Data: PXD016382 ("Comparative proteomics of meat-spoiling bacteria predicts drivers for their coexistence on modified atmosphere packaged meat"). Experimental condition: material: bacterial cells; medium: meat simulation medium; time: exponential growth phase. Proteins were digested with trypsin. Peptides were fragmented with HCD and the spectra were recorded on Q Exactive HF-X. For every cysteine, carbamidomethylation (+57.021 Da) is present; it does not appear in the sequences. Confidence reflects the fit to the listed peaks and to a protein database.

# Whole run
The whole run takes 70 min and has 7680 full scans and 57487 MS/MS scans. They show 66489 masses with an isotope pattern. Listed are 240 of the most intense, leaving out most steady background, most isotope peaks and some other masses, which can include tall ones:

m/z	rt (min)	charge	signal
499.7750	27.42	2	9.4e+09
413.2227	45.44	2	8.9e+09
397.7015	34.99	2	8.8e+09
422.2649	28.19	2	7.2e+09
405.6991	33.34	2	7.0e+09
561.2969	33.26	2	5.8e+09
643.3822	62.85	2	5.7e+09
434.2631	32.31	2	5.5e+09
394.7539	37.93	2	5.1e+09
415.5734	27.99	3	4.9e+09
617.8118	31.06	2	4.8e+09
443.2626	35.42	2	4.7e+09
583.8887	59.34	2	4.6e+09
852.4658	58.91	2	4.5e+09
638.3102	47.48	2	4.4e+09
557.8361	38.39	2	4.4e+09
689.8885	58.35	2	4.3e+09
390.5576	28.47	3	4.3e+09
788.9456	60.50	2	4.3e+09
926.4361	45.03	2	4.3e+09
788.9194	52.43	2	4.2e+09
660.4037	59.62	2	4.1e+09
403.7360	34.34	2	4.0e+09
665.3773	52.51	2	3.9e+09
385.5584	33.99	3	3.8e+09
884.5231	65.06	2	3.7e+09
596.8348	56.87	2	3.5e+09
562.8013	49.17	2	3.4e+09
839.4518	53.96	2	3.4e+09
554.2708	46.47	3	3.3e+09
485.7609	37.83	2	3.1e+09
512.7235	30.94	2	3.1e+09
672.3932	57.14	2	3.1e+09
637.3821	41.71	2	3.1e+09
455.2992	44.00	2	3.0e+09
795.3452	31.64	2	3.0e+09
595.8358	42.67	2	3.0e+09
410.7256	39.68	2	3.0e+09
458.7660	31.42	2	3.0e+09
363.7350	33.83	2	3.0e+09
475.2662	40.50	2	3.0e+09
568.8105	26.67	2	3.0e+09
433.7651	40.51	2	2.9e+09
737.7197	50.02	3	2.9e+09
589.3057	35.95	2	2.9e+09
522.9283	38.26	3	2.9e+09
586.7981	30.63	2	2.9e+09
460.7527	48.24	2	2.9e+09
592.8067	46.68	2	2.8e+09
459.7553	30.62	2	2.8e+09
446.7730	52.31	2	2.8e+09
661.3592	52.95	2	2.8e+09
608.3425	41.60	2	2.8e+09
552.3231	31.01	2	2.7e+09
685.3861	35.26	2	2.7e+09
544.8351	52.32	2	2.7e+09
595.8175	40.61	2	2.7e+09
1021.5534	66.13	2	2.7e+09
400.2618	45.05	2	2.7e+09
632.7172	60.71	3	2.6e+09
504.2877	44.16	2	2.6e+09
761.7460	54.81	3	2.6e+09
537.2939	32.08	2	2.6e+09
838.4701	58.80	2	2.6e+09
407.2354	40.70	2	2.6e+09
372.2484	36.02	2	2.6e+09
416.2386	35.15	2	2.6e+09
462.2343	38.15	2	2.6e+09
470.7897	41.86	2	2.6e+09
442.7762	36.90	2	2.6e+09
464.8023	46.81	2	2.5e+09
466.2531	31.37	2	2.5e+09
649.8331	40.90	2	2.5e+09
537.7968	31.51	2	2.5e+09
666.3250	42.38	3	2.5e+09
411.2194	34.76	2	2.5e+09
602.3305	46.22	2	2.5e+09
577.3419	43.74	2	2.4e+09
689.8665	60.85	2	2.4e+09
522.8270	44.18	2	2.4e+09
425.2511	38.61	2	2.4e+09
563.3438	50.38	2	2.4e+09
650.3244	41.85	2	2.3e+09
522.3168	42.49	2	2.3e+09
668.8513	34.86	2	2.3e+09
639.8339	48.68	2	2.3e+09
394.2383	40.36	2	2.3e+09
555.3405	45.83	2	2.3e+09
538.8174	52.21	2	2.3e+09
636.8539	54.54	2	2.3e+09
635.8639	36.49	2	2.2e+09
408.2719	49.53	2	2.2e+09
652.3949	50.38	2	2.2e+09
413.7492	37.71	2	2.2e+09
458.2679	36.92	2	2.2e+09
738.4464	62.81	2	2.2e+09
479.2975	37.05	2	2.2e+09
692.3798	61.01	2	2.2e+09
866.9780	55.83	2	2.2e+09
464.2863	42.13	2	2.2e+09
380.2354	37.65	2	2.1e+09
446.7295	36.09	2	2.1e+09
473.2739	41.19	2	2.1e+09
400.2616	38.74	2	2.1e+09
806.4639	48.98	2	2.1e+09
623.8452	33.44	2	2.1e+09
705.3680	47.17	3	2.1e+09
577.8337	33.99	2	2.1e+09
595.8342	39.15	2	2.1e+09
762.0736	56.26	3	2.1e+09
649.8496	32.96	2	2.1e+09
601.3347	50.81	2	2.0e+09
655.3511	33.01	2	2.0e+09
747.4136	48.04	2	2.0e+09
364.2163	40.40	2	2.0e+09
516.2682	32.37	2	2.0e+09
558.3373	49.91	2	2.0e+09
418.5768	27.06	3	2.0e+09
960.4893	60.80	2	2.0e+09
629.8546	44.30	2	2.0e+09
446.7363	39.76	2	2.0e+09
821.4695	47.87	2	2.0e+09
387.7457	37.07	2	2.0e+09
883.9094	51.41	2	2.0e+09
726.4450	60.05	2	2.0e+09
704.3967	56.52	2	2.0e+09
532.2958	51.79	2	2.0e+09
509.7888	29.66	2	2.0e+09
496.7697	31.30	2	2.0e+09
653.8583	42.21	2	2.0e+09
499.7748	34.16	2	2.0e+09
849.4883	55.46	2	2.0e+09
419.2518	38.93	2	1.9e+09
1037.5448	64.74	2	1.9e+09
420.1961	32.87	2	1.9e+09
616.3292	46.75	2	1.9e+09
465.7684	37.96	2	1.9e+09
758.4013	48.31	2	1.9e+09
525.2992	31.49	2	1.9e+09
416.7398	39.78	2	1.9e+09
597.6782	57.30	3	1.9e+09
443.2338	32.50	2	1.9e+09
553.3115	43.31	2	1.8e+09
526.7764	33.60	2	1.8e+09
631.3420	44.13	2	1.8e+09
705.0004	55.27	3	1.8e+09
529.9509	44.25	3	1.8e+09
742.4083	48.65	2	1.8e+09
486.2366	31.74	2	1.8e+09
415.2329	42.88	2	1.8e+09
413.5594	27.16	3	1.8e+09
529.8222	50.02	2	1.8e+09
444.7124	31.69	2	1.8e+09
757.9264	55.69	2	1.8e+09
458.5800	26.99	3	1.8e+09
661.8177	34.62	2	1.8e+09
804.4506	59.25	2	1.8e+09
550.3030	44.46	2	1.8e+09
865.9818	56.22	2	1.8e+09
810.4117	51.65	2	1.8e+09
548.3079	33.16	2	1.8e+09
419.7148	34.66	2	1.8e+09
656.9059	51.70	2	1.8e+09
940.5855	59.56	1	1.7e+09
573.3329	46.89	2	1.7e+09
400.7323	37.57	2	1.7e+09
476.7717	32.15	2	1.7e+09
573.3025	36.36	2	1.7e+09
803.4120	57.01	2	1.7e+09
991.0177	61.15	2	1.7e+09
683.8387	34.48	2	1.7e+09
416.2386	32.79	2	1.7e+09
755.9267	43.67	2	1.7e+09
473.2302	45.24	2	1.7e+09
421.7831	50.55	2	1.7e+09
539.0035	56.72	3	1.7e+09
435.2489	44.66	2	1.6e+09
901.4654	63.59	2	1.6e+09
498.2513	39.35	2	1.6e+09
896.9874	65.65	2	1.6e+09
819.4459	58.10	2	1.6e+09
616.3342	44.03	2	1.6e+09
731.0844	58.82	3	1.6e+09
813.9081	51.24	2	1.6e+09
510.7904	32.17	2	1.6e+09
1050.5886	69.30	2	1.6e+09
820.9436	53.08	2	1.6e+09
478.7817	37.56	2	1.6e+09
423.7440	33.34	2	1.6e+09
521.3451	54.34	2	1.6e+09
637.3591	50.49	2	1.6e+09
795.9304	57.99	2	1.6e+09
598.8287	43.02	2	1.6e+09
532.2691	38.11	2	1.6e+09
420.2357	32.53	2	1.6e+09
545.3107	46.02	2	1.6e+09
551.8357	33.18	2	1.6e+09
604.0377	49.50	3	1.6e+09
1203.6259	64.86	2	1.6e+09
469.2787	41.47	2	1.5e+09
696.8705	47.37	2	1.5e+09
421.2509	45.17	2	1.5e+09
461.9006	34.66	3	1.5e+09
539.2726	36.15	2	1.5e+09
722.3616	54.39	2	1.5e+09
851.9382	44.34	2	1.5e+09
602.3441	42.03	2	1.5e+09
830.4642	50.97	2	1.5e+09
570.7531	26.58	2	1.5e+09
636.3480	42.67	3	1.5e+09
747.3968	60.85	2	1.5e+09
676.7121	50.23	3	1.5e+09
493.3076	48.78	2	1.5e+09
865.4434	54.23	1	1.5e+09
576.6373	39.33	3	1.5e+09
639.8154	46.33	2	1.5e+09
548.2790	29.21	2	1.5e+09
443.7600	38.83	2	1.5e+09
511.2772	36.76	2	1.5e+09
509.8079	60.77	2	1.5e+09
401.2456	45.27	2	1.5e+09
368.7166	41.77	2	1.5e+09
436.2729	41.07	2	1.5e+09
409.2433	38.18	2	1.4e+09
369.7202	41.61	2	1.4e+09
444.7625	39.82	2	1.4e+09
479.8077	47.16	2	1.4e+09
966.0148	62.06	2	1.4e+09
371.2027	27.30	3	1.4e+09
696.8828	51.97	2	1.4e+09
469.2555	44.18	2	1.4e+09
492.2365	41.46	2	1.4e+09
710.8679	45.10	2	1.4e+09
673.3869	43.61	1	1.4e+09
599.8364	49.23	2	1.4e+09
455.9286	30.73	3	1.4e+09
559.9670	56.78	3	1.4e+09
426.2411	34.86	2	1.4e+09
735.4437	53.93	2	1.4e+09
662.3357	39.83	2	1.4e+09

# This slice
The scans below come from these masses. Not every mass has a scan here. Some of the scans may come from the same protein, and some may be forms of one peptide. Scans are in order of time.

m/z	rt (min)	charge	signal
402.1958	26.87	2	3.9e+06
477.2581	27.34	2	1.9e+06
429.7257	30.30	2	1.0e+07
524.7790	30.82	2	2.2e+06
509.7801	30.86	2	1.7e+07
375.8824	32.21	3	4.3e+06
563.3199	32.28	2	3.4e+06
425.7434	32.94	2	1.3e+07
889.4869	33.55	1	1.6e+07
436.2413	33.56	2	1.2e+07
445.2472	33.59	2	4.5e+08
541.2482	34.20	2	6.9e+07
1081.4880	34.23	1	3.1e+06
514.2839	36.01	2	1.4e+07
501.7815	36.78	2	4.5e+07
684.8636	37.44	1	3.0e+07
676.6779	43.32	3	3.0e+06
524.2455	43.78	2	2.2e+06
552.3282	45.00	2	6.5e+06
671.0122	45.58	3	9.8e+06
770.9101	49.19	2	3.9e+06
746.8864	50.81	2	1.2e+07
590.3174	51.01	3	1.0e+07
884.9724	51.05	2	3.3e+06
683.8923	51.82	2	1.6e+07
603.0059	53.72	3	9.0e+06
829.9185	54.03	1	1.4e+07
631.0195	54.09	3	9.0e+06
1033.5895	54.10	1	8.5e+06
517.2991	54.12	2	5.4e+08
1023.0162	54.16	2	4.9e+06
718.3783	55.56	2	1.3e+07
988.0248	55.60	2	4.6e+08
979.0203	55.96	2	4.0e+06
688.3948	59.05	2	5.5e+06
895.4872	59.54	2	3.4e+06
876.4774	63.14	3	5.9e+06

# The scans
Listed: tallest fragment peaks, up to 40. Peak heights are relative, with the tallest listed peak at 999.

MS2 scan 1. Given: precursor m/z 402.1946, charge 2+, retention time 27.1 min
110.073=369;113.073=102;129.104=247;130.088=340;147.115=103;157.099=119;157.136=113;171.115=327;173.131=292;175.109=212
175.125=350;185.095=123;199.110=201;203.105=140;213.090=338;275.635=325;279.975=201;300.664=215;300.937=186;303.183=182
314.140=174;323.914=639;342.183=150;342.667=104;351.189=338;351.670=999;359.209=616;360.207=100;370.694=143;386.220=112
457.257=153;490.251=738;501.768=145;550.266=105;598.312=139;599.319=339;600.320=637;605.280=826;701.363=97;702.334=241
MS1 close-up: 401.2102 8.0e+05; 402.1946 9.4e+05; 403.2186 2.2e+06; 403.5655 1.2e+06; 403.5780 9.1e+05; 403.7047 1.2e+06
Peak assignments: 171.115 = a2; 199.110 = b2; 314.140 = b3; 342.183 = y3-NH3; 342.667 = y6-H2O++; 351.670 = y6++; 359.209 = y3; 490.251 = y4; 605.280 = y5; 702.334 = y6
Putative IDs:
  TPDMPSR | 98%

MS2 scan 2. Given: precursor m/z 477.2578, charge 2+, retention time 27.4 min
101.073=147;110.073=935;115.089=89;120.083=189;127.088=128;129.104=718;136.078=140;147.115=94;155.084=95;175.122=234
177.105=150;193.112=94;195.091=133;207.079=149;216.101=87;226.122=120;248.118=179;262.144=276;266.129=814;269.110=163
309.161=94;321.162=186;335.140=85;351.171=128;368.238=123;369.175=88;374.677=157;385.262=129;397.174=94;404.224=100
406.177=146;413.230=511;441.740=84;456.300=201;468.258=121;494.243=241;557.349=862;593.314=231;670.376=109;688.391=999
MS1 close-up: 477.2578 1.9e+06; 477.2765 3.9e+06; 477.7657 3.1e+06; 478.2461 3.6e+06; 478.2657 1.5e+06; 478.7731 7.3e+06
Peak assignments: 101.073 = a2; 110.073 = imm H; 175.122 = y1; 195.091 = GH internal; 248.118 = b3-H2O; 266.129 = b3; 269.110 = HM internal; 368.238 = y3-NH3; 369.175 = a4; 385.262 = y3; 397.174 = b4; 404.224 = y7-H2O++; 413.230 = y7++; 441.740 = y8++; 456.300 = y4; 468.258 = prec-H2O++; 557.349 = y5; 670.376 = y6-H2O; 688.391 = y6
Putative IDs:
  AGHMTAPLR | 90%

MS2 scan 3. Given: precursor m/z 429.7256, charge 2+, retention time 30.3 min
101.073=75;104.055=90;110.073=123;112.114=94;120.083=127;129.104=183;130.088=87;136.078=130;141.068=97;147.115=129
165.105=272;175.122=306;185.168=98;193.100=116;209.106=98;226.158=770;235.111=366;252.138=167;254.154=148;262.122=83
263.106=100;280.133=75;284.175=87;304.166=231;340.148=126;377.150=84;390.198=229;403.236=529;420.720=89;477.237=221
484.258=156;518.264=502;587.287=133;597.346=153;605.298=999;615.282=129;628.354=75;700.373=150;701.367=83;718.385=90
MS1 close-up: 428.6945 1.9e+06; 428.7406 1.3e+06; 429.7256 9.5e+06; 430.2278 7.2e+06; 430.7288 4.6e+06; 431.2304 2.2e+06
Peak assignments: 141.068 = b2; 175.122 = y1; 226.158 = a3; 254.154 = b3; 304.166 = y2; 403.236 = y3; 420.720 = prec-H2O++; 518.264 = y4; 587.287 = y5-H2O; 605.298 = y5; 700.373 = y6-H2O; 718.385 = y6
Putative IDs:
  GT[-18.0106]LSDVER | 80%
  GTLS[-18.0106]DVER | 5%

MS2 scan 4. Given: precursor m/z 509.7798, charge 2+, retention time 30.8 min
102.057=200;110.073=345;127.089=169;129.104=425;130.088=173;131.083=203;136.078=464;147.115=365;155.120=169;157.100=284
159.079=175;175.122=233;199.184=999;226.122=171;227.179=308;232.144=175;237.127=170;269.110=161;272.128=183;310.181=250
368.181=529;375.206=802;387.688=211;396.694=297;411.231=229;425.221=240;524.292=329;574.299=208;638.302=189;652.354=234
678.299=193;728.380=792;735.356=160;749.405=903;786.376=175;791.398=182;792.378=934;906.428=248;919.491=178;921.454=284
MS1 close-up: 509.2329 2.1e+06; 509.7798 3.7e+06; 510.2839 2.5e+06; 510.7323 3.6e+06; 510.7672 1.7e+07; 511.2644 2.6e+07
Peak assignments: 175.122 = y1; 199.184 = a2; 227.179 = b2; 368.181 = y6++; 387.688 = y7-H2O++; 396.694 = y7++; 574.299 = y5-CH4SO; 638.302 = y5; 728.380 = y7-CH4SO; 735.356 = y6; 792.378 = y7
Putative IDs:
  LLGPTNTM[+15.9949]R | 99%

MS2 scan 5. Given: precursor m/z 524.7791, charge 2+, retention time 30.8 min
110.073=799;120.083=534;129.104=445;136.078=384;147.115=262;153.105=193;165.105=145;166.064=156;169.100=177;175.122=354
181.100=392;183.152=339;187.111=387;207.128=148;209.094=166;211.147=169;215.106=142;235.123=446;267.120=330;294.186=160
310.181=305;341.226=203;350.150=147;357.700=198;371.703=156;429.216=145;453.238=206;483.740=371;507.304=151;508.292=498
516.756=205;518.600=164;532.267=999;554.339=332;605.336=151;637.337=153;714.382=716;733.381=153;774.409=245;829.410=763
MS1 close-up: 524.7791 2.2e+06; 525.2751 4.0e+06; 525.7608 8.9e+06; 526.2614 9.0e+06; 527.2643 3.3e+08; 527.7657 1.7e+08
Peak assignments: 136.078 = imm Y; 147.115 = y1; 267.120 = a2; 554.339 = y5
Putative IDs:
  MYQAPPVNK picked at isotope +1 | 30%

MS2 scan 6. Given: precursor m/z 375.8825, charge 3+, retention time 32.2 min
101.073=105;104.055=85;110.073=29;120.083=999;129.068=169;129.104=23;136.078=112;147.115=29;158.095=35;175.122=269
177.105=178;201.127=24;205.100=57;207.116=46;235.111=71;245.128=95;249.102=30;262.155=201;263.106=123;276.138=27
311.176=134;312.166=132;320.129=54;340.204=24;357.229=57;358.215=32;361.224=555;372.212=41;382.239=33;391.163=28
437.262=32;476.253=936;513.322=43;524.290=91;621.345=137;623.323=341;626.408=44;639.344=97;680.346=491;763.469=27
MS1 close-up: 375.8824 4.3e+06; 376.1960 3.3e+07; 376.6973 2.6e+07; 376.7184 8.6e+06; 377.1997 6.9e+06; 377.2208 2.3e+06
Peak assignments: 101.073 = imm Q; 110.073 = imm H; 136.078 = imm Y; 207.116 = a2; 235.111 = b2; 382.239 = y7++; 513.322 = y5; 626.408 = y6; 763.469 = y7
Putative IDs:
  AYQHLGRPLA | 90%
Likely also present: AGFDVSR (2+, m/z 376.20): 129.068 = b2; 175.122 = y1; 262.155 = y2; 276.138 = b3; 361.224 = y3; 476.253 = y4; 623.323 = y5; 680.346 = y6

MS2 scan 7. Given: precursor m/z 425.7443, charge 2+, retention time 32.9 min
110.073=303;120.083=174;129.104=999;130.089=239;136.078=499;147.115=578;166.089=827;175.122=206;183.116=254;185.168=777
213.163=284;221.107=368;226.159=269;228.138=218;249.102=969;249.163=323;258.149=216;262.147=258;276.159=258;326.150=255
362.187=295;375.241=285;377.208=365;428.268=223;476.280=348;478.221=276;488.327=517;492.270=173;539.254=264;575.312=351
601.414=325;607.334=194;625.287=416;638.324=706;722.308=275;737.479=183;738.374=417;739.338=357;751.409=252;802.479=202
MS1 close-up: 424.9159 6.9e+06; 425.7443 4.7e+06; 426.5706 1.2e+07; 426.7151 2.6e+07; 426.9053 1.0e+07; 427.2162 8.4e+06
Peak assignments: 129.104 = y1-H2O; 130.089 = y1-NH3; 136.078 = imm Y; 147.115 = y1; 185.168 = a2; 213.163 = b2; 539.254 = y5; 638.324 = y6; 751.409 = y7
Putative IDs:
  VLVDGGYK | 85%

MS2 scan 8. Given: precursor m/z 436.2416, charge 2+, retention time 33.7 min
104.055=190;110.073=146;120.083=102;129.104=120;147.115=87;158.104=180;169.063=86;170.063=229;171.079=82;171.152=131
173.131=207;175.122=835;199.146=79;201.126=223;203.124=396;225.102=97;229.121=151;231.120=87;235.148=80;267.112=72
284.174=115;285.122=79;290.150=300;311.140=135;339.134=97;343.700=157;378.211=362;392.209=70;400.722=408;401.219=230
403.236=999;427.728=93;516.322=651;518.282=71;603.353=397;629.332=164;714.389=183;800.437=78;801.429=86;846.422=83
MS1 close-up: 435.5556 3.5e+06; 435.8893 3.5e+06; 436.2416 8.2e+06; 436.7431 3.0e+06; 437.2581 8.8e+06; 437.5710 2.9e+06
Peak assignments: 169.063 = b2-NH3; 171.079 = T[-18.0106]S internal; 173.131 = SI-CO internal; 175.122 = y1; 201.126 = SI internal; 229.121 = LD internal; 267.112 = NT[-18.0106]S-H2O internal; 285.122 = NT[-18.0106]S internal; 290.150 = y2; 339.134 = b4-NH3; 343.700 = y6++; 392.209 = y7-NH3++; 400.722 = y7++; 403.236 = y3; 427.728 = prec-NH3++; 516.322 = y4; 603.353 = y5; 800.437 = y7
Putative IDs:
  ANT[-18.0106]SILDR | 90%

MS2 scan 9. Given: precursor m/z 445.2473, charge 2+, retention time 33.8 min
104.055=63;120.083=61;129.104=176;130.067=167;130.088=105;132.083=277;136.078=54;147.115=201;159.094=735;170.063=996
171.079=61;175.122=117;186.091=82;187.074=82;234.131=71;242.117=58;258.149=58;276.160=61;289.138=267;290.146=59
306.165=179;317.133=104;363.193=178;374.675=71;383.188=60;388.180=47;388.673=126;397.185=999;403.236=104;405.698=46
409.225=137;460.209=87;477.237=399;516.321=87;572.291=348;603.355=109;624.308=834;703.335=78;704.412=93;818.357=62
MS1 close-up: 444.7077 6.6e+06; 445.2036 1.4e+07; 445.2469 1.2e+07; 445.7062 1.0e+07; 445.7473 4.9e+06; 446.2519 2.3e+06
Against scan 8, this peptide measures about 18.01 Da heavier. The peaks in common include that scan's y1, y3, y4 and y5.
Peak assignments: 175.122 = y1; 186.091 = b2; 403.236 = y3; 516.321 = y4; 603.355 = y5
Putative IDs:
  ANTSILDR | 90%

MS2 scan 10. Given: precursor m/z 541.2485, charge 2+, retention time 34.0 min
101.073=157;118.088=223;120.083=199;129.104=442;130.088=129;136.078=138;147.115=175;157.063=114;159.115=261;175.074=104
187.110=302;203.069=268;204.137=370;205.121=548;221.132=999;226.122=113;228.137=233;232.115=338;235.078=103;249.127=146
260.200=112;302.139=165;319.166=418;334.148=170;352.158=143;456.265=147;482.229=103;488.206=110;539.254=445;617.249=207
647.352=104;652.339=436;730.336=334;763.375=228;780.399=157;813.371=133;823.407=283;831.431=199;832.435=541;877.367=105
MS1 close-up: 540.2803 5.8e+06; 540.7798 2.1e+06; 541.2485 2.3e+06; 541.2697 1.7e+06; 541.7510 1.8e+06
Peak assignments: 118.088 = y1; 187.110 = y2-H2O; 205.121 = y2; 226.122 = b2-H2O; 334.148 = y3-H2O; 352.158 = y3; 488.206 = b4; 617.249 = b5; 730.336 = b6; 813.371 = b7-CH4SO; 877.367 = b7
Putative IDs:
  DKEDEIM[+15.9949]SV | 99%

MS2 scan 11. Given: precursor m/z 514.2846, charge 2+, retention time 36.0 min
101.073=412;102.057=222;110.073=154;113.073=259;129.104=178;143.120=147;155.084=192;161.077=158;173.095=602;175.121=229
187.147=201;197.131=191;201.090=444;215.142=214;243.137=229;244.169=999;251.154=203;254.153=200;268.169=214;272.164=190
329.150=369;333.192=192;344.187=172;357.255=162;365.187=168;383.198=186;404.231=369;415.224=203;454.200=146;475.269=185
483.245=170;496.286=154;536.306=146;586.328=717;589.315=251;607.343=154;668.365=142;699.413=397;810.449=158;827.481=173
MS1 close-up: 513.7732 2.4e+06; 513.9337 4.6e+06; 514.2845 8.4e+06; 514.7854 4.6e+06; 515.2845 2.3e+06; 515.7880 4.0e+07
Peak assignments: 101.073 = imm Q; 102.057 = imm E; 129.104 = y1-H2O; 173.095 = a2; 201.090 = b2; 244.169 = y2; 329.150 = b3; 357.255 = y3; 383.198 = GDIP internal; 586.328 = y6; 699.413 = y7; 810.449 = y8-NH3; 827.481 = y8
Putative IDs:
  AEQLGGDIPK | 99%

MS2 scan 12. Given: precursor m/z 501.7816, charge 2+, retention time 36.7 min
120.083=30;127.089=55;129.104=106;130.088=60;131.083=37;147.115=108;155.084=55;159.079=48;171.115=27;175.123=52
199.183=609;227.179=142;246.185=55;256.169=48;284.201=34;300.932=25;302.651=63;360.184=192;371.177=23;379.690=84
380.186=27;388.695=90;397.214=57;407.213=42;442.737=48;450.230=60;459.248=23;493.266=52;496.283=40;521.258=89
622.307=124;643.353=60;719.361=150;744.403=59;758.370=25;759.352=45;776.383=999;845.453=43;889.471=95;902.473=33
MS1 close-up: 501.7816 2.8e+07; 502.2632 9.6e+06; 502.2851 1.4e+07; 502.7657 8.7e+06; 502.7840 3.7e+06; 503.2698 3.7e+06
Against scan 4, this peptide measures about 16.00 Da lighter. The peaks in common include that scan's b2 and y1. Shifted by that mass, divided by the ion's charge: that scan's y5 to 622.307, y6 to 719.361, y6++ to 360.184, y7 to 776.383, y7++ to 388.695.
Peak assignments: 127.089 = GP-CO internal; 155.084 = GP internal; 171.115 = LG internal; 175.123 = y1; 199.183 = a2; 227.179 = b2; 284.201 = b3; 302.651 = y5-H2O++; 360.184 = y6++; 379.690 = y7-H2O++; 380.186 = y7-NH3++; 388.695 = y7++; 407.213 = y3; 493.266 = prec-NH3++; 521.258 = y4; 622.307 = y5; 719.361 = y6; 758.370 = y7-H2O; 759.352 = y7-NH3; 776.383 = y7; 889.471 = y8
Putative IDs:
  LLGPTNTMR | 99%
Likely also present: TGTTFVSYK (2+, m/z 502.26): 147.115 = y1; 159.079 = b2; 397.214 = y3; 496.283 = y4; 643.353 = y5; 744.403 = y6; 845.453 = y7; 902.473 = y8

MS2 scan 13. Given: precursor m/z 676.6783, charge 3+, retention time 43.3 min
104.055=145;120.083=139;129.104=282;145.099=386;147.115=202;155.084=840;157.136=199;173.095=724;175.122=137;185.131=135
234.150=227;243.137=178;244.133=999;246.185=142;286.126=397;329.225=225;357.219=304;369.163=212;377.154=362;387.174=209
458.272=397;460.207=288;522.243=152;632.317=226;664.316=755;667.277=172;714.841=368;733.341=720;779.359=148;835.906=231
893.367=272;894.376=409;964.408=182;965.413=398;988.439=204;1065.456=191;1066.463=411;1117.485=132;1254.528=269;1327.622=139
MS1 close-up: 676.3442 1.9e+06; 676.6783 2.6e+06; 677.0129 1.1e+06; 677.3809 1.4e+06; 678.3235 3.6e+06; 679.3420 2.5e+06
Peak assignments: 104.055 = imm M; 145.099 = a2; 155.084 = b2-H2O; 157.136 = AI-CO internal; 173.095 = b2; 175.122 = y1; 185.131 = AI internal; 243.137 = LE internal; 244.133 = b3; 329.225 = a4; 357.219 = b4; 522.243 = y4; 632.317 = y12-CH4SO++; 664.316 = y12++; 714.841 = y13++; 779.359 = y14++; 835.906 = y15++; 988.439 = y9; 1117.485 = y10; 1327.622 = y12
Putative IDs:
  TAAILETPLEGNASHEM[+15.9949]AR picked at isotope +1 | 98%

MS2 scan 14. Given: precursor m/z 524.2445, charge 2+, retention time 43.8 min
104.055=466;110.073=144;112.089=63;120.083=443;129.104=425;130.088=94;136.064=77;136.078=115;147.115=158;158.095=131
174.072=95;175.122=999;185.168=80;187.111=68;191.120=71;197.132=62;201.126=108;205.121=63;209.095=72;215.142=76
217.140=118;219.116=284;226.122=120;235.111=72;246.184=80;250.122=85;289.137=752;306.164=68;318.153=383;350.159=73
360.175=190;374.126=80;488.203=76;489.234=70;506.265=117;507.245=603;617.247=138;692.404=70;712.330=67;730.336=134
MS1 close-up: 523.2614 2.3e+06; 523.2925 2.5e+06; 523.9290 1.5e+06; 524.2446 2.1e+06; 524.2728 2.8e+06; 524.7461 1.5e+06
Relative to scan 10, the neutral mass is about 34.01 Da lighter. Shared peaks include scan 10's b4, b5 and b6. Moved by the same mass: scan 10's y3 to 318.153.
Peak assignments: 104.055 = imm M; 187.111 = y2; 226.122 = b2-H2O; 318.153 = y3; 488.203 = b4; 617.247 = b5; 712.330 = b6-H2O; 730.336 = b6
Putative IDs:
  DKEDEIMS[-18.0106]V | 70%

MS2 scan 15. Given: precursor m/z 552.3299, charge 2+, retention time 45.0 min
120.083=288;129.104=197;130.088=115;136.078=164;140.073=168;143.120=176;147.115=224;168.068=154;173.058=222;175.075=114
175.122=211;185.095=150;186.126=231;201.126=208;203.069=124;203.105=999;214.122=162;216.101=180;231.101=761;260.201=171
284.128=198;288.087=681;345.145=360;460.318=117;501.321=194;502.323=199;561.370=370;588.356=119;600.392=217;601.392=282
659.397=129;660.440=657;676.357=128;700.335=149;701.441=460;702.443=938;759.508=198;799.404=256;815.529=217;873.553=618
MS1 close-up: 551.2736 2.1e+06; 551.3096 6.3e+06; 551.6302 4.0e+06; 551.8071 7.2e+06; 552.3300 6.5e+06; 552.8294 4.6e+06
Peak assignments: 129.104 = y1-H2O; 130.088 = y1-NH3; 147.115 = y1; 203.105 = a2; 231.101 = b2; 260.201 = y2; 345.145 = b3; 460.318 = y4; 561.370 = y5; 660.440 = y6; 759.508 = y7; 873.553 = y8
Putative IDs:
  TENVVTTVLK | 99%
Likely also present: DGDITVNIVR (2+, m/z 551.31): 173.058 = b2; 175.122 = y1; 288.087 = b3; 501.321 = y4; 600.392 = y5; 701.441 = y6

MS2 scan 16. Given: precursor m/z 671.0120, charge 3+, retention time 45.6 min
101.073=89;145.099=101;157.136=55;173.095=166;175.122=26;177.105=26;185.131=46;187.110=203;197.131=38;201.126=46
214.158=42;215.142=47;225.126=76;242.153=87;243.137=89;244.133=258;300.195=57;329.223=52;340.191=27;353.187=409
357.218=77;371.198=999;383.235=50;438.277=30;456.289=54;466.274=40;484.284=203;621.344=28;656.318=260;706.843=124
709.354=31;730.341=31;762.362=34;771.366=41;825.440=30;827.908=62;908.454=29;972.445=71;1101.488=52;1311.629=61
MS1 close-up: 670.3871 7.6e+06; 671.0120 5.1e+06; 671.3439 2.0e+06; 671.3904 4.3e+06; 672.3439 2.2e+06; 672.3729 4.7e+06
Peak assignments: 145.099 = a2; 173.095 = b2; 175.122 = y1; 244.133 = b3; 329.223 = a4; 340.191 = PLE internal; 357.218 = b4; 656.318 = y12++; 706.843 = y13++; 730.341 = y6; 762.362 = y14-H2O++; 771.366 = y14++; 827.908 = y15++; 972.445 = y9; 1101.488 = y10; 1311.629 = y12
Putative IDs:
  TAAILETPLEGNASHEMAR | 99%

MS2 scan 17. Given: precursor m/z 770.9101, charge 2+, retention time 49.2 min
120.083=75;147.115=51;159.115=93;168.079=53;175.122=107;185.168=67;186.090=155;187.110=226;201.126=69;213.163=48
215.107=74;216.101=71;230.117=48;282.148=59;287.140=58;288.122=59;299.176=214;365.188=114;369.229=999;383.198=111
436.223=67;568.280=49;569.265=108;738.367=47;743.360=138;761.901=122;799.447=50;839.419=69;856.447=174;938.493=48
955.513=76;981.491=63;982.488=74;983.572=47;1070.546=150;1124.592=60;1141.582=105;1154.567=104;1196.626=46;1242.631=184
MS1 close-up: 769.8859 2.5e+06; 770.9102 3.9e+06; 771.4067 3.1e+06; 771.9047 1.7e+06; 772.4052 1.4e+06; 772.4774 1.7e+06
Peak assignments: 168.079 = b2-H2O; 175.122 = y1; 185.168 = VI-CO internal; 186.090 = b2; 187.110 = DV-CO internal; 213.163 = VI internal; 215.107 = DV internal; 282.148 = b3-NH3; 288.122 = TAD internal; 299.176 = b3; 369.229 = y3; 383.198 = b4-NH3; 568.280 = b6-H2O; 569.265 = b6-NH3; 743.360 = y6; 761.901 = prec-H2O++; 839.419 = y7-NH3; 856.447 = y7; 938.493 = y8-NH3; 955.513 = y8; 1070.546 = y9; 1141.582 = y10; 1154.567 = b11-H2O; 1242.631 = y11
Putative IDs:
  QGITADVICVDPPR | 90%

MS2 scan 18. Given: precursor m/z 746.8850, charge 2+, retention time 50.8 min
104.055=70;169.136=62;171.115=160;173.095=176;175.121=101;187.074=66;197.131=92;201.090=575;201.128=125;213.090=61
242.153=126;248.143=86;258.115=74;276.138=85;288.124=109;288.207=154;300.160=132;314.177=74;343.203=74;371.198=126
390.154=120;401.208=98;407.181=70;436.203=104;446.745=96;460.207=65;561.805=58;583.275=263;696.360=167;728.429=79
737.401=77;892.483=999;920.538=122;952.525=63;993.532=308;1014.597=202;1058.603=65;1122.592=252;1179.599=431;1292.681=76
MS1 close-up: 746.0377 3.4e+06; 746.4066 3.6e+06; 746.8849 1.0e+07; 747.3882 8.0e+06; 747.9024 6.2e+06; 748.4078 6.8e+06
Peak assignments: 169.136 = PV-CO internal; 171.115 = IG internal; 173.095 = a2; 175.121 = y1; 187.074 = GE internal; 197.131 = PV internal; 201.090 = b2; 288.124 = GET internal; 300.160 = EIG internal; 314.177 = b3; 343.203 = a4; 371.198 = b4; 401.208 = IGET internal; 436.203 = y3; 446.745 = y7++; 583.275 = y4; 696.360 = y5; 892.483 = y7; 993.532 = y8; 1179.599 = y10; 1292.681 = y11
Putative IDs:
  AEIGETPVIFTCR | 99%

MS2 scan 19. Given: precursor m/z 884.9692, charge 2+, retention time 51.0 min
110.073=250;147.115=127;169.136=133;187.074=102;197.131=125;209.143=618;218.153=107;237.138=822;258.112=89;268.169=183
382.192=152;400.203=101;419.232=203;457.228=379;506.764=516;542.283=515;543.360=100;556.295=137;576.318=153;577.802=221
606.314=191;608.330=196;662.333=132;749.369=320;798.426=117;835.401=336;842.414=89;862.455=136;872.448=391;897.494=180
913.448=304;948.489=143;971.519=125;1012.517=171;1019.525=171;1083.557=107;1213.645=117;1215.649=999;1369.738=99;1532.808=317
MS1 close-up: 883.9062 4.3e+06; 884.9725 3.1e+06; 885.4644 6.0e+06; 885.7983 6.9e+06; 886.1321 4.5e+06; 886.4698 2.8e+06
Peak assignments: 110.073 = imm H; 147.115 = y1; 169.136 = VP-CO internal; 187.074 = DA internal; 197.131 = VP internal; 209.143 = a2; 218.153 = y2; 237.138 = b2; 382.192 = b3-H2O; 400.203 = b3; 419.232 = VYGV internal; 457.228 = b4; 556.295 = b5; 798.426 = b7; 872.448 = y8; 897.494 = b8; 971.519 = y9; 1213.645 = y11; 1369.738 = y13; 1532.808 = y14
Putative IDs:
  HVYGVEIVPEAIEDAK | 99%

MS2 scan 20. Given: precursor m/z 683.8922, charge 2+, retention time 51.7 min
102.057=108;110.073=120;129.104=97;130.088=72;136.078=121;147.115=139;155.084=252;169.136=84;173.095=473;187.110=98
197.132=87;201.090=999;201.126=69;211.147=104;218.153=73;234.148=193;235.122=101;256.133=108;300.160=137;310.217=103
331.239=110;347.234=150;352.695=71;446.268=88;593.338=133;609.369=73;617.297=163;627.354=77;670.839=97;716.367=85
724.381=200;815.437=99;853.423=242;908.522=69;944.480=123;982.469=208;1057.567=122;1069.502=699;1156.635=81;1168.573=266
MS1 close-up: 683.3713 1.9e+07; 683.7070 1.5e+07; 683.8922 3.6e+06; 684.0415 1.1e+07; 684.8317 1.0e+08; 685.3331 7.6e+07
Peak assignments: 102.057 = imm E; 211.147 = b2; 310.217 = b3; 617.297 = y5; 627.354 = y11++; 716.367 = y6; 815.437 = y7; 944.480 = y8; 1057.567 = y9; 1156.635 = y10
Putative IDs:
  IPVLEVVPEESR | 90%
Likely also present: AEVSEEMFDLAK (2+, m/z 684.83): 147.115 = y1; 201.090 = b2; 218.153 = y2; 300.160 = b3; 331.239 = y3; 446.268 = y4; 593.338 = y5; 724.381 = y6; 853.423 = y7; 982.469 = y8; 1069.502 = y9; 1168.573 = y10

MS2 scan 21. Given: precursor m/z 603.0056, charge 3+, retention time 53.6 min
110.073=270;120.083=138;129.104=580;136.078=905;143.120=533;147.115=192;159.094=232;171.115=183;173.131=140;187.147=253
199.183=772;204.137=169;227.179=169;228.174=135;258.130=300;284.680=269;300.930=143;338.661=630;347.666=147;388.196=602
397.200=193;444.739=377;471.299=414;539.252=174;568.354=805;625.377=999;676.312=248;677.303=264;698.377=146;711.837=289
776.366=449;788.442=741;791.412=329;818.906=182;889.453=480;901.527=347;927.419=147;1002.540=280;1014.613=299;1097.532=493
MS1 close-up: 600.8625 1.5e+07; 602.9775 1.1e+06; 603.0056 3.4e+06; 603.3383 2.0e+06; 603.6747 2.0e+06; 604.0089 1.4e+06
Peak assignments: 110.073 = imm H; 129.104 = y1-H2O; 136.078 = imm Y; 143.120 = GL-CO internal; 147.115 = y1; 171.115 = GL internal; 199.183 = LL-CO internal; 204.137 = y2; 227.179 = LL internal; 284.680 = y6++; 338.661 = b6-H2O++; 347.666 = b6++; 388.196 = b7-H2O++; 397.200 = b7++; 444.739 = b8-H2O++; 471.299 = y5; 539.252 = b5-H2O; 568.354 = y6; 625.377 = y7; 676.312 = b6-H2O; 677.303 = b6-NH3; 776.366 = b7-NH3; 788.442 = y8; 889.453 = b8-NH3; 901.527 = y9; 1002.540 = b9-NH3; 1014.613 = y10
Putative IDs:
  QEALDHVLLYGPPGLGK | 99%

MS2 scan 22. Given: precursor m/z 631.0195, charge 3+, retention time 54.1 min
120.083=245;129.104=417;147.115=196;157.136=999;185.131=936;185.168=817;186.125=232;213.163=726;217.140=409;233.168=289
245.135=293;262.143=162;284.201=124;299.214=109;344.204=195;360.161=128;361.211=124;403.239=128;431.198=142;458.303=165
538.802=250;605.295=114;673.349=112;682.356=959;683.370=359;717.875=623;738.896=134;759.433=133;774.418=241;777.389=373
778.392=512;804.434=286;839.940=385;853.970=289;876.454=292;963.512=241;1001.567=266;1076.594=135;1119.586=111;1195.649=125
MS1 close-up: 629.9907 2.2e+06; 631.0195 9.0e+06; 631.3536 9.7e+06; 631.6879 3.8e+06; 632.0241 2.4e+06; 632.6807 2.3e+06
Peak assignments: 120.083 = imm F; 185.168 = a2; 213.163 = b2; 344.204 = b3; 360.161 = PFD internal; 403.239 = y3; 431.198 = APFD internal; 605.295 = y5; 673.349 = y12-H2O++; 682.356 = y12++; 717.875 = y13++; 774.418 = y14++; 839.940 = y15++; 876.454 = y8; 1119.586 = y10
Putative IDs:
  VLMIAPFDKGTLSDVER | 90%

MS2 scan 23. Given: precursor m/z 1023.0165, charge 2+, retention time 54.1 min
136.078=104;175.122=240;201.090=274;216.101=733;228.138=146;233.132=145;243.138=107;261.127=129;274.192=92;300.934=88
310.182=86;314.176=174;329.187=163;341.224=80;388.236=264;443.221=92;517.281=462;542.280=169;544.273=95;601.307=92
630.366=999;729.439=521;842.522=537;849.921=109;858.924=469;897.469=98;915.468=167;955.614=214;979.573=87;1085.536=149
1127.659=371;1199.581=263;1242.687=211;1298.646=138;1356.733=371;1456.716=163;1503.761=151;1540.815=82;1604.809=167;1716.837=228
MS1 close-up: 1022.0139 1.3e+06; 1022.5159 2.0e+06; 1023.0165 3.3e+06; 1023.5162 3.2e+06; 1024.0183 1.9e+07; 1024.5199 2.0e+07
Peak assignments: 136.078 = imm Y; 175.122 = y1; 216.101 = b2; 329.187 = b3; 542.280 = y4; 849.921 = y15-H2O++; 858.924 = y15++; 897.469 = y7; 915.468 = y16++; 1085.536 = y9; 1199.581 = y10; 1298.646 = y11; 1456.716 = y13; 1503.761 = b14; 1716.837 = y15
Putative IDs:
  SQLPYGTVNGMNQLGFYR | 99%

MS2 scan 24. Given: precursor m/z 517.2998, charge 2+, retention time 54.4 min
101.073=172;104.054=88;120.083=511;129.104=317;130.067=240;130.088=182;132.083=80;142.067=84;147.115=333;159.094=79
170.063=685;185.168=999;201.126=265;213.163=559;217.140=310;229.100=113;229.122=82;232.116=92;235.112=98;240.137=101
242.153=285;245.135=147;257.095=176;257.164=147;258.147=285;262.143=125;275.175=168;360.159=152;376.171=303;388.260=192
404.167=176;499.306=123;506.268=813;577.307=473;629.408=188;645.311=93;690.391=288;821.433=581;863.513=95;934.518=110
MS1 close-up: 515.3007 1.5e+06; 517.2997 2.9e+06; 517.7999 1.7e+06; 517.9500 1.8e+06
Peak assignments: 104.054 = imm M; 120.083 = imm F; 129.104 = y1-H2O; 130.088 = y1-NH3; 147.115 = y1; 185.168 = a2; 213.163 = b2; 217.140 = LM-CO internal; 245.135 = LM internal; 262.143 = y2; 360.159 = PFD internal; 506.268 = y4; 577.307 = y5; 690.391 = y6; 821.433 = y7; 934.518 = y8
Putative IDs:
  VLMIAPFDK | 99%

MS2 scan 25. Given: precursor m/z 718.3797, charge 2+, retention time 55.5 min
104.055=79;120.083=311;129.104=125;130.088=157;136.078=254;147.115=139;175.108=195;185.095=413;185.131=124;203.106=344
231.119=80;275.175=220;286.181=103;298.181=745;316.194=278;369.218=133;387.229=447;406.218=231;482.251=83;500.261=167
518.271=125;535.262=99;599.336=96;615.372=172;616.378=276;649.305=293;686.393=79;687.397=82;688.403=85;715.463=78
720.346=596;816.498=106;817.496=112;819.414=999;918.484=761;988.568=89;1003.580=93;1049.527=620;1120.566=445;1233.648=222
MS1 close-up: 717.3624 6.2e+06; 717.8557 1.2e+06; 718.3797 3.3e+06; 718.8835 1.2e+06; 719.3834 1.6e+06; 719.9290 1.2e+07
Peak assignments: 104.055 = imm M; 129.104 = y1-H2O; 130.088 = y1-NH3; 147.115 = y1; 175.108 = a2; 185.095 = b2-H2O; 185.131 = LA internal; 203.106 = b2; 231.119 = MV internal; 275.175 = y3; 286.181 = TLA internal; 298.181 = b3-H2O; 316.194 = b3; 369.218 = b4-H2O; 387.229 = b4; 406.218 = y4; 500.261 = b5-H2O; 518.271 = b5; 535.262 = y5; 599.336 = b6-H2O; 649.305 = y6; 720.346 = y7; 819.414 = y8; 918.484 = y9; 1049.527 = y10; 1120.566 = y11; 1233.648 = y12
Putative IDs:
  TTLAMVVANEMGAK | 99%

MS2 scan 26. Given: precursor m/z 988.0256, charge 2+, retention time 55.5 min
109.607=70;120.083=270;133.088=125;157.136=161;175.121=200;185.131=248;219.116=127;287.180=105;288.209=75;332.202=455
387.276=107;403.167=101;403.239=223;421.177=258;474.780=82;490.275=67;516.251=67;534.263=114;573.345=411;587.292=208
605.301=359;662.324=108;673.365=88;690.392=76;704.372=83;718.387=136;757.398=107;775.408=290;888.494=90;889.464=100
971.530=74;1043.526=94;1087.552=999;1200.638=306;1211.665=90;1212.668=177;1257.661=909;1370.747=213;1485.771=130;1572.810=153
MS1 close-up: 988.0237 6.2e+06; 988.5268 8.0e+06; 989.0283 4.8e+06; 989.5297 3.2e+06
Peak assignments: 120.083 = imm F; 157.136 = a2; 175.121 = y1; 185.131 = b2; 219.116 = FA internal; 288.209 = y2; 332.202 = b3; 387.276 = y3; 403.239 = b4; 421.177 = FASD internal; 490.275 = b5; 573.345 = y5; 587.292 = b6-H2O; 605.301 = b6; 690.392 = a7; 718.387 = b7; 757.398 = b8-H2O; 775.408 = b8; 888.494 = b9; 971.530 = b10-H2O; 1087.552 = y10; 1200.638 = y11; 1257.661 = y12; 1370.747 = y13; 1485.771 = y14; 1572.810 = y15
Putative IDs:
  AIFASDLGLTPSNDGEVIR | 99%

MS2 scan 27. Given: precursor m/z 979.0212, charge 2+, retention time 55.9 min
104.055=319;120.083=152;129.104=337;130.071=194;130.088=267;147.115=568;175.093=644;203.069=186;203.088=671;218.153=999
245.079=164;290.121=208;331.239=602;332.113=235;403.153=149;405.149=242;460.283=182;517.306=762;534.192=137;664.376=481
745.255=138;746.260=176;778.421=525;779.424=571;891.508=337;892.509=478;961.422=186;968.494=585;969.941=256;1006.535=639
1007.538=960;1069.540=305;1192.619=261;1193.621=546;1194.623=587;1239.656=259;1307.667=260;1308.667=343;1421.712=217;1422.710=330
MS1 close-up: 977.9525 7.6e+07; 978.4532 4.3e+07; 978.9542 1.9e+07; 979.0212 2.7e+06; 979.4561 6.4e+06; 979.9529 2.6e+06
Peak assignments: 120.083 = imm F; 968.494 = y9; 1069.540 = y10; 1239.656 = y12
Putative IDs:
  AIFASDLGLTPSND[-18.0106]GEVIR | 15%
  AIFASDLGLTPS[-18.0106]NDGEVIR | 10%
  AIFASDLGLTPSNDGE[-18.0106]VIR | 10%

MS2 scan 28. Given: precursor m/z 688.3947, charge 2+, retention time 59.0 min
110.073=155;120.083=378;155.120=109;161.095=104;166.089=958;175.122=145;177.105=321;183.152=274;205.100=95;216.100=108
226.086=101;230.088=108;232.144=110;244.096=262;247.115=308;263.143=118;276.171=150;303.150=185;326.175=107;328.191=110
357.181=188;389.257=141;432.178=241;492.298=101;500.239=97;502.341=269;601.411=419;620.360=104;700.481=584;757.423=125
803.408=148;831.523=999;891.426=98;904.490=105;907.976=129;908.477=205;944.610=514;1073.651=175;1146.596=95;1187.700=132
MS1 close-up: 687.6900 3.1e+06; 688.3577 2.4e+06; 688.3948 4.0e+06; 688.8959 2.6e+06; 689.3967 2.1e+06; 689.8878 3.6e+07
Peak assignments: 161.095 = a2; 175.122 = y1; 216.100 = TN internal; 226.086 = NE-H2O internal; 244.096 = NE internal; 276.171 = y2; 357.181 = NEL internal; 389.257 = y3; 432.178 = b4; 502.341 = y4; 601.411 = y5; 700.481 = y6; 831.523 = y7; 944.610 = y8; 1073.651 = y9; 1187.700 = y10
Putative IDs:
  STNELMVVLITR | 99%
Likely also present: VM[+15.9949]PIDETLNQFHQFLGR (3+, m/z 687.69): 232.144 = y2; 247.115 = b2; 492.298 = y4; 620.360 = y5; 757.423 = y6; 904.490 = y7; 1146.596 = y9

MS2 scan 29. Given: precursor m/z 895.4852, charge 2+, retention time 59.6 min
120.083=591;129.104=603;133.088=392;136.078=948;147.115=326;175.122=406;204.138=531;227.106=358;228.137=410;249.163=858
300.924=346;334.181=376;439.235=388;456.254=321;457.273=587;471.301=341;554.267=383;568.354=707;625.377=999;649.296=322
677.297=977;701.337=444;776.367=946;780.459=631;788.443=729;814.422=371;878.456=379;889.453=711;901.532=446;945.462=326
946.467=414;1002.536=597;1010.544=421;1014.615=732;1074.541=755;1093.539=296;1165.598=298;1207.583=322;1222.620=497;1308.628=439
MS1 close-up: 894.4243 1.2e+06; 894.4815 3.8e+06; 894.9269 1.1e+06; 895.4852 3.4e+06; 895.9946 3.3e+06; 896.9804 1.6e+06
Compared with scan 21, this peptide measures about 17.04 Da lighter. Recurring here: scan 21's y1, y2, y5, y6, y7, y8, y9 and y10.
Peak assignments: 129.104 = y1-H2O; 136.078 = imm Y; 147.115 = y1; 204.138 = y2; 228.137 = GLG internal; 471.301 = y5; 568.354 = y6; 625.377 = y7; 677.297 = b6; 776.367 = b7; 788.443 = y8; 889.453 = b8; 901.532 = y9; 1002.536 = b9; 1014.615 = y10; 1165.598 = b10; 1222.620 = b11
Putative IDs:
  [-17.0265]-QEALDHVLLYGPPGLGK | 90%
Likely also present: YLGM[+15.9949]TNFMLFDTYR (2+, m/z 894.42): 175.122 = y1; 334.181 = b3; 439.235 = y3; 554.267 = y4; 701.337 = y5; 814.422 = y6; 945.462 = y7

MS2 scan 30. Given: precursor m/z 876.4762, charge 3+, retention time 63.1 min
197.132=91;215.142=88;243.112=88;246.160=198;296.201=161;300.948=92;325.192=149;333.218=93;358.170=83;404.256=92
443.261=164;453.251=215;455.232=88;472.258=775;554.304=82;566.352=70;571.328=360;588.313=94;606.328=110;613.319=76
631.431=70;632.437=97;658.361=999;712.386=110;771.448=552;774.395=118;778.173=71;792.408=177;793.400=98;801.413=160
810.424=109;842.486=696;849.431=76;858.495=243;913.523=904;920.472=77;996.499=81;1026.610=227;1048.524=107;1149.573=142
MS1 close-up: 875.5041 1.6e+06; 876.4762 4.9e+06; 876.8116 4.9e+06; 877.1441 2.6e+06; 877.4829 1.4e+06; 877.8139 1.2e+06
Peak assignments: 197.132 = b2-H2O; 215.142 = b2; 243.112 = NQ internal; 246.160 = y2; 296.201 = b3-H2O; 325.192 = PLN internal; 443.261 = b4; 453.251 = PLNQ internal; 455.232 = y4-NH3; 472.258 = y4; 554.304 = y5-NH3; 571.328 = y5; 588.313 = b5-H2O; 606.328 = b5; 658.361 = y6; 771.448 = y7; 774.395 = b6-H2O; 792.408 = b6; 842.486 = y8; 849.431 = b7; 913.523 = y9; 920.472 = b8; 1026.610 = y10; 1048.524 = b9; 1149.573 = b10
Putative IDs:
  ITVEYWGAQTPLNQLAAISVPEAR | 99%

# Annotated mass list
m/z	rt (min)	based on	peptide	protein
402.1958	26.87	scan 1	TPDMPSR	23S rRNA (Uracil(1939)-C(5))-methyltransferase RlmD (A0A1D2LG05)
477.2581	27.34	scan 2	AGHMTAPLR	ruvB
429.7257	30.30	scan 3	GT[-18.0106]LSDVER (site uncertain)	frr
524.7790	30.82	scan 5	MYQAPPVNK picked at isotope +1 (only a guess)	23S rRNA (Uracil(1939)-C(5))-methyltransferase RlmD (A0A1D2LG05), if the peptide is right
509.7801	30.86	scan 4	LLGPTNTM[+15.9949]R	Uncharacterized protein (A0A2X0QXV9)
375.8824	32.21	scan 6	AYQHLGRPLA	ruvB
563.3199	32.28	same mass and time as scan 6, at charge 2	AYQHLGRPLA	ruvB
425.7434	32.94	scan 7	VLVDGGYK	23S rRNA (Uracil(1939)-C(5))-methyltransferase RlmD (A0A1D2LG05)
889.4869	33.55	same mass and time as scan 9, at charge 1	ANTSILDR	frr
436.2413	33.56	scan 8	ANT[-18.0106]SILDR	frr
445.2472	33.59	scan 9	ANTSILDR	frr
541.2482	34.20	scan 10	DKEDEIM[+15.9949]SV	frr
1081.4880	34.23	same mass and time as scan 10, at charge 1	DKEDEIM[+15.9949]SV	frr
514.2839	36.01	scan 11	AEQLGGDIPK	aroD
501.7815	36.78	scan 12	LLGPTNTMR	Uncharacterized protein (A0A2X0QXV9)
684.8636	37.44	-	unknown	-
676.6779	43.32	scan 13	TAAILETPLEGNASHEM[+15.9949]AR picked at isotope +1	ruvB
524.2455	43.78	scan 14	DKEDEIMS[-18.0106]V (uncertain)	frr, if the peptide is right
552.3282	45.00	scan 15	TENVVTTVLK	Putative ABC transporter permease (A0A2X0QXU9)
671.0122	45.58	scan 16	TAAILETPLEGNASHEMAR	ruvB
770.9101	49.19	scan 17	QGITADVICVDPPR	23S rRNA (Uracil(1939)-C(5))-methyltransferase RlmD (A0A1D2LG05)
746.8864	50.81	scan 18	AEIGETPVIFTCR	aroD
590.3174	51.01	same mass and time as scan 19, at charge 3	HVYGVEIVPEAIEDAK	23S rRNA (Uracil(1939)-C(5))-methyltransferase RlmD (A0A1D2LG05)
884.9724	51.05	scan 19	HVYGVEIVPEAIEDAK	23S rRNA (Uracil(1939)-C(5))-methyltransferase RlmD (A0A1D2LG05)
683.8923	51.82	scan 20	IPVLEVVPEESR	S9 family serine peptidase (A0A1D2L570)
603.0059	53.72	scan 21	QEALDHVLLYGPPGLGK	ruvB
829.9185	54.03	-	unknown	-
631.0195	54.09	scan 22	VLMIAPFDKGTLSDVER	frr
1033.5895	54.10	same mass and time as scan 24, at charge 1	VLMIAPFDK	frr
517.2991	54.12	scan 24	VLMIAPFDK	frr
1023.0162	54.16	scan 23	SQLPYGTVNGMNQLGFYR	23S rRNA (Uracil(1939)-C(5))-methyltransferase RlmD (A0A1D2LG05)
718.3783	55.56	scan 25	TTLAMVVANEMGAK	ruvB
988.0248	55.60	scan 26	AIFASDLGLTPSNDGEVIR	frr
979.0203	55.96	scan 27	AIFASDLGLTPSND[-18.0106]GEVIR (only a guess)	frr, if the peptide is right
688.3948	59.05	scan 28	STNELMVVLITR	23S rRNA (Uracil(1939)-C(5))-methyltransferase RlmD (A0A1D2LG05)
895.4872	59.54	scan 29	[-17.0265]-QEALDHVLLYGPPGLGK	ruvB
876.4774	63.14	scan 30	ITVEYWGAQTPLNQLAAISVPEAR	frr

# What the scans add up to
- Scans 1, 7, 17, 19, 23 and 28: 6 peptides of 23S rRNA (Uracil(1939)-C(5))-methyltransferase RlmD (CNY62_10250, A0A1D2LG05). These scans cover residues 135-152, 209-227, 333-348, 376-389 and 424-431 of its 457 residues. Scan 5 may belong here too.
- Scans 2, 6, 13, 16, 21, 25 and 29: 5 peptides of Holliday junction branch migration complex subunit RuvB (ruvB, A0A1D2KC19). These scans cover residues 50-80, 162-170, 194-212 and 322-331 of its 331 residues.
- Scans 3, 8, 9, 10, 22, 24, 26 and 30: 7 peptides of Ribosome-recycling factor (frr, A0A1D2L3J1). These scans cover residues 32-99 and 177-185 of its 185 residues. Scans 14 and 27 may belong here too.
- Scans 11 and 18: 2 peptides of 3-dehydroquinate dehydratase (aroD, A0A1D2KP01). These scans cover residues 73-85 and 164-173 of its 250 residues.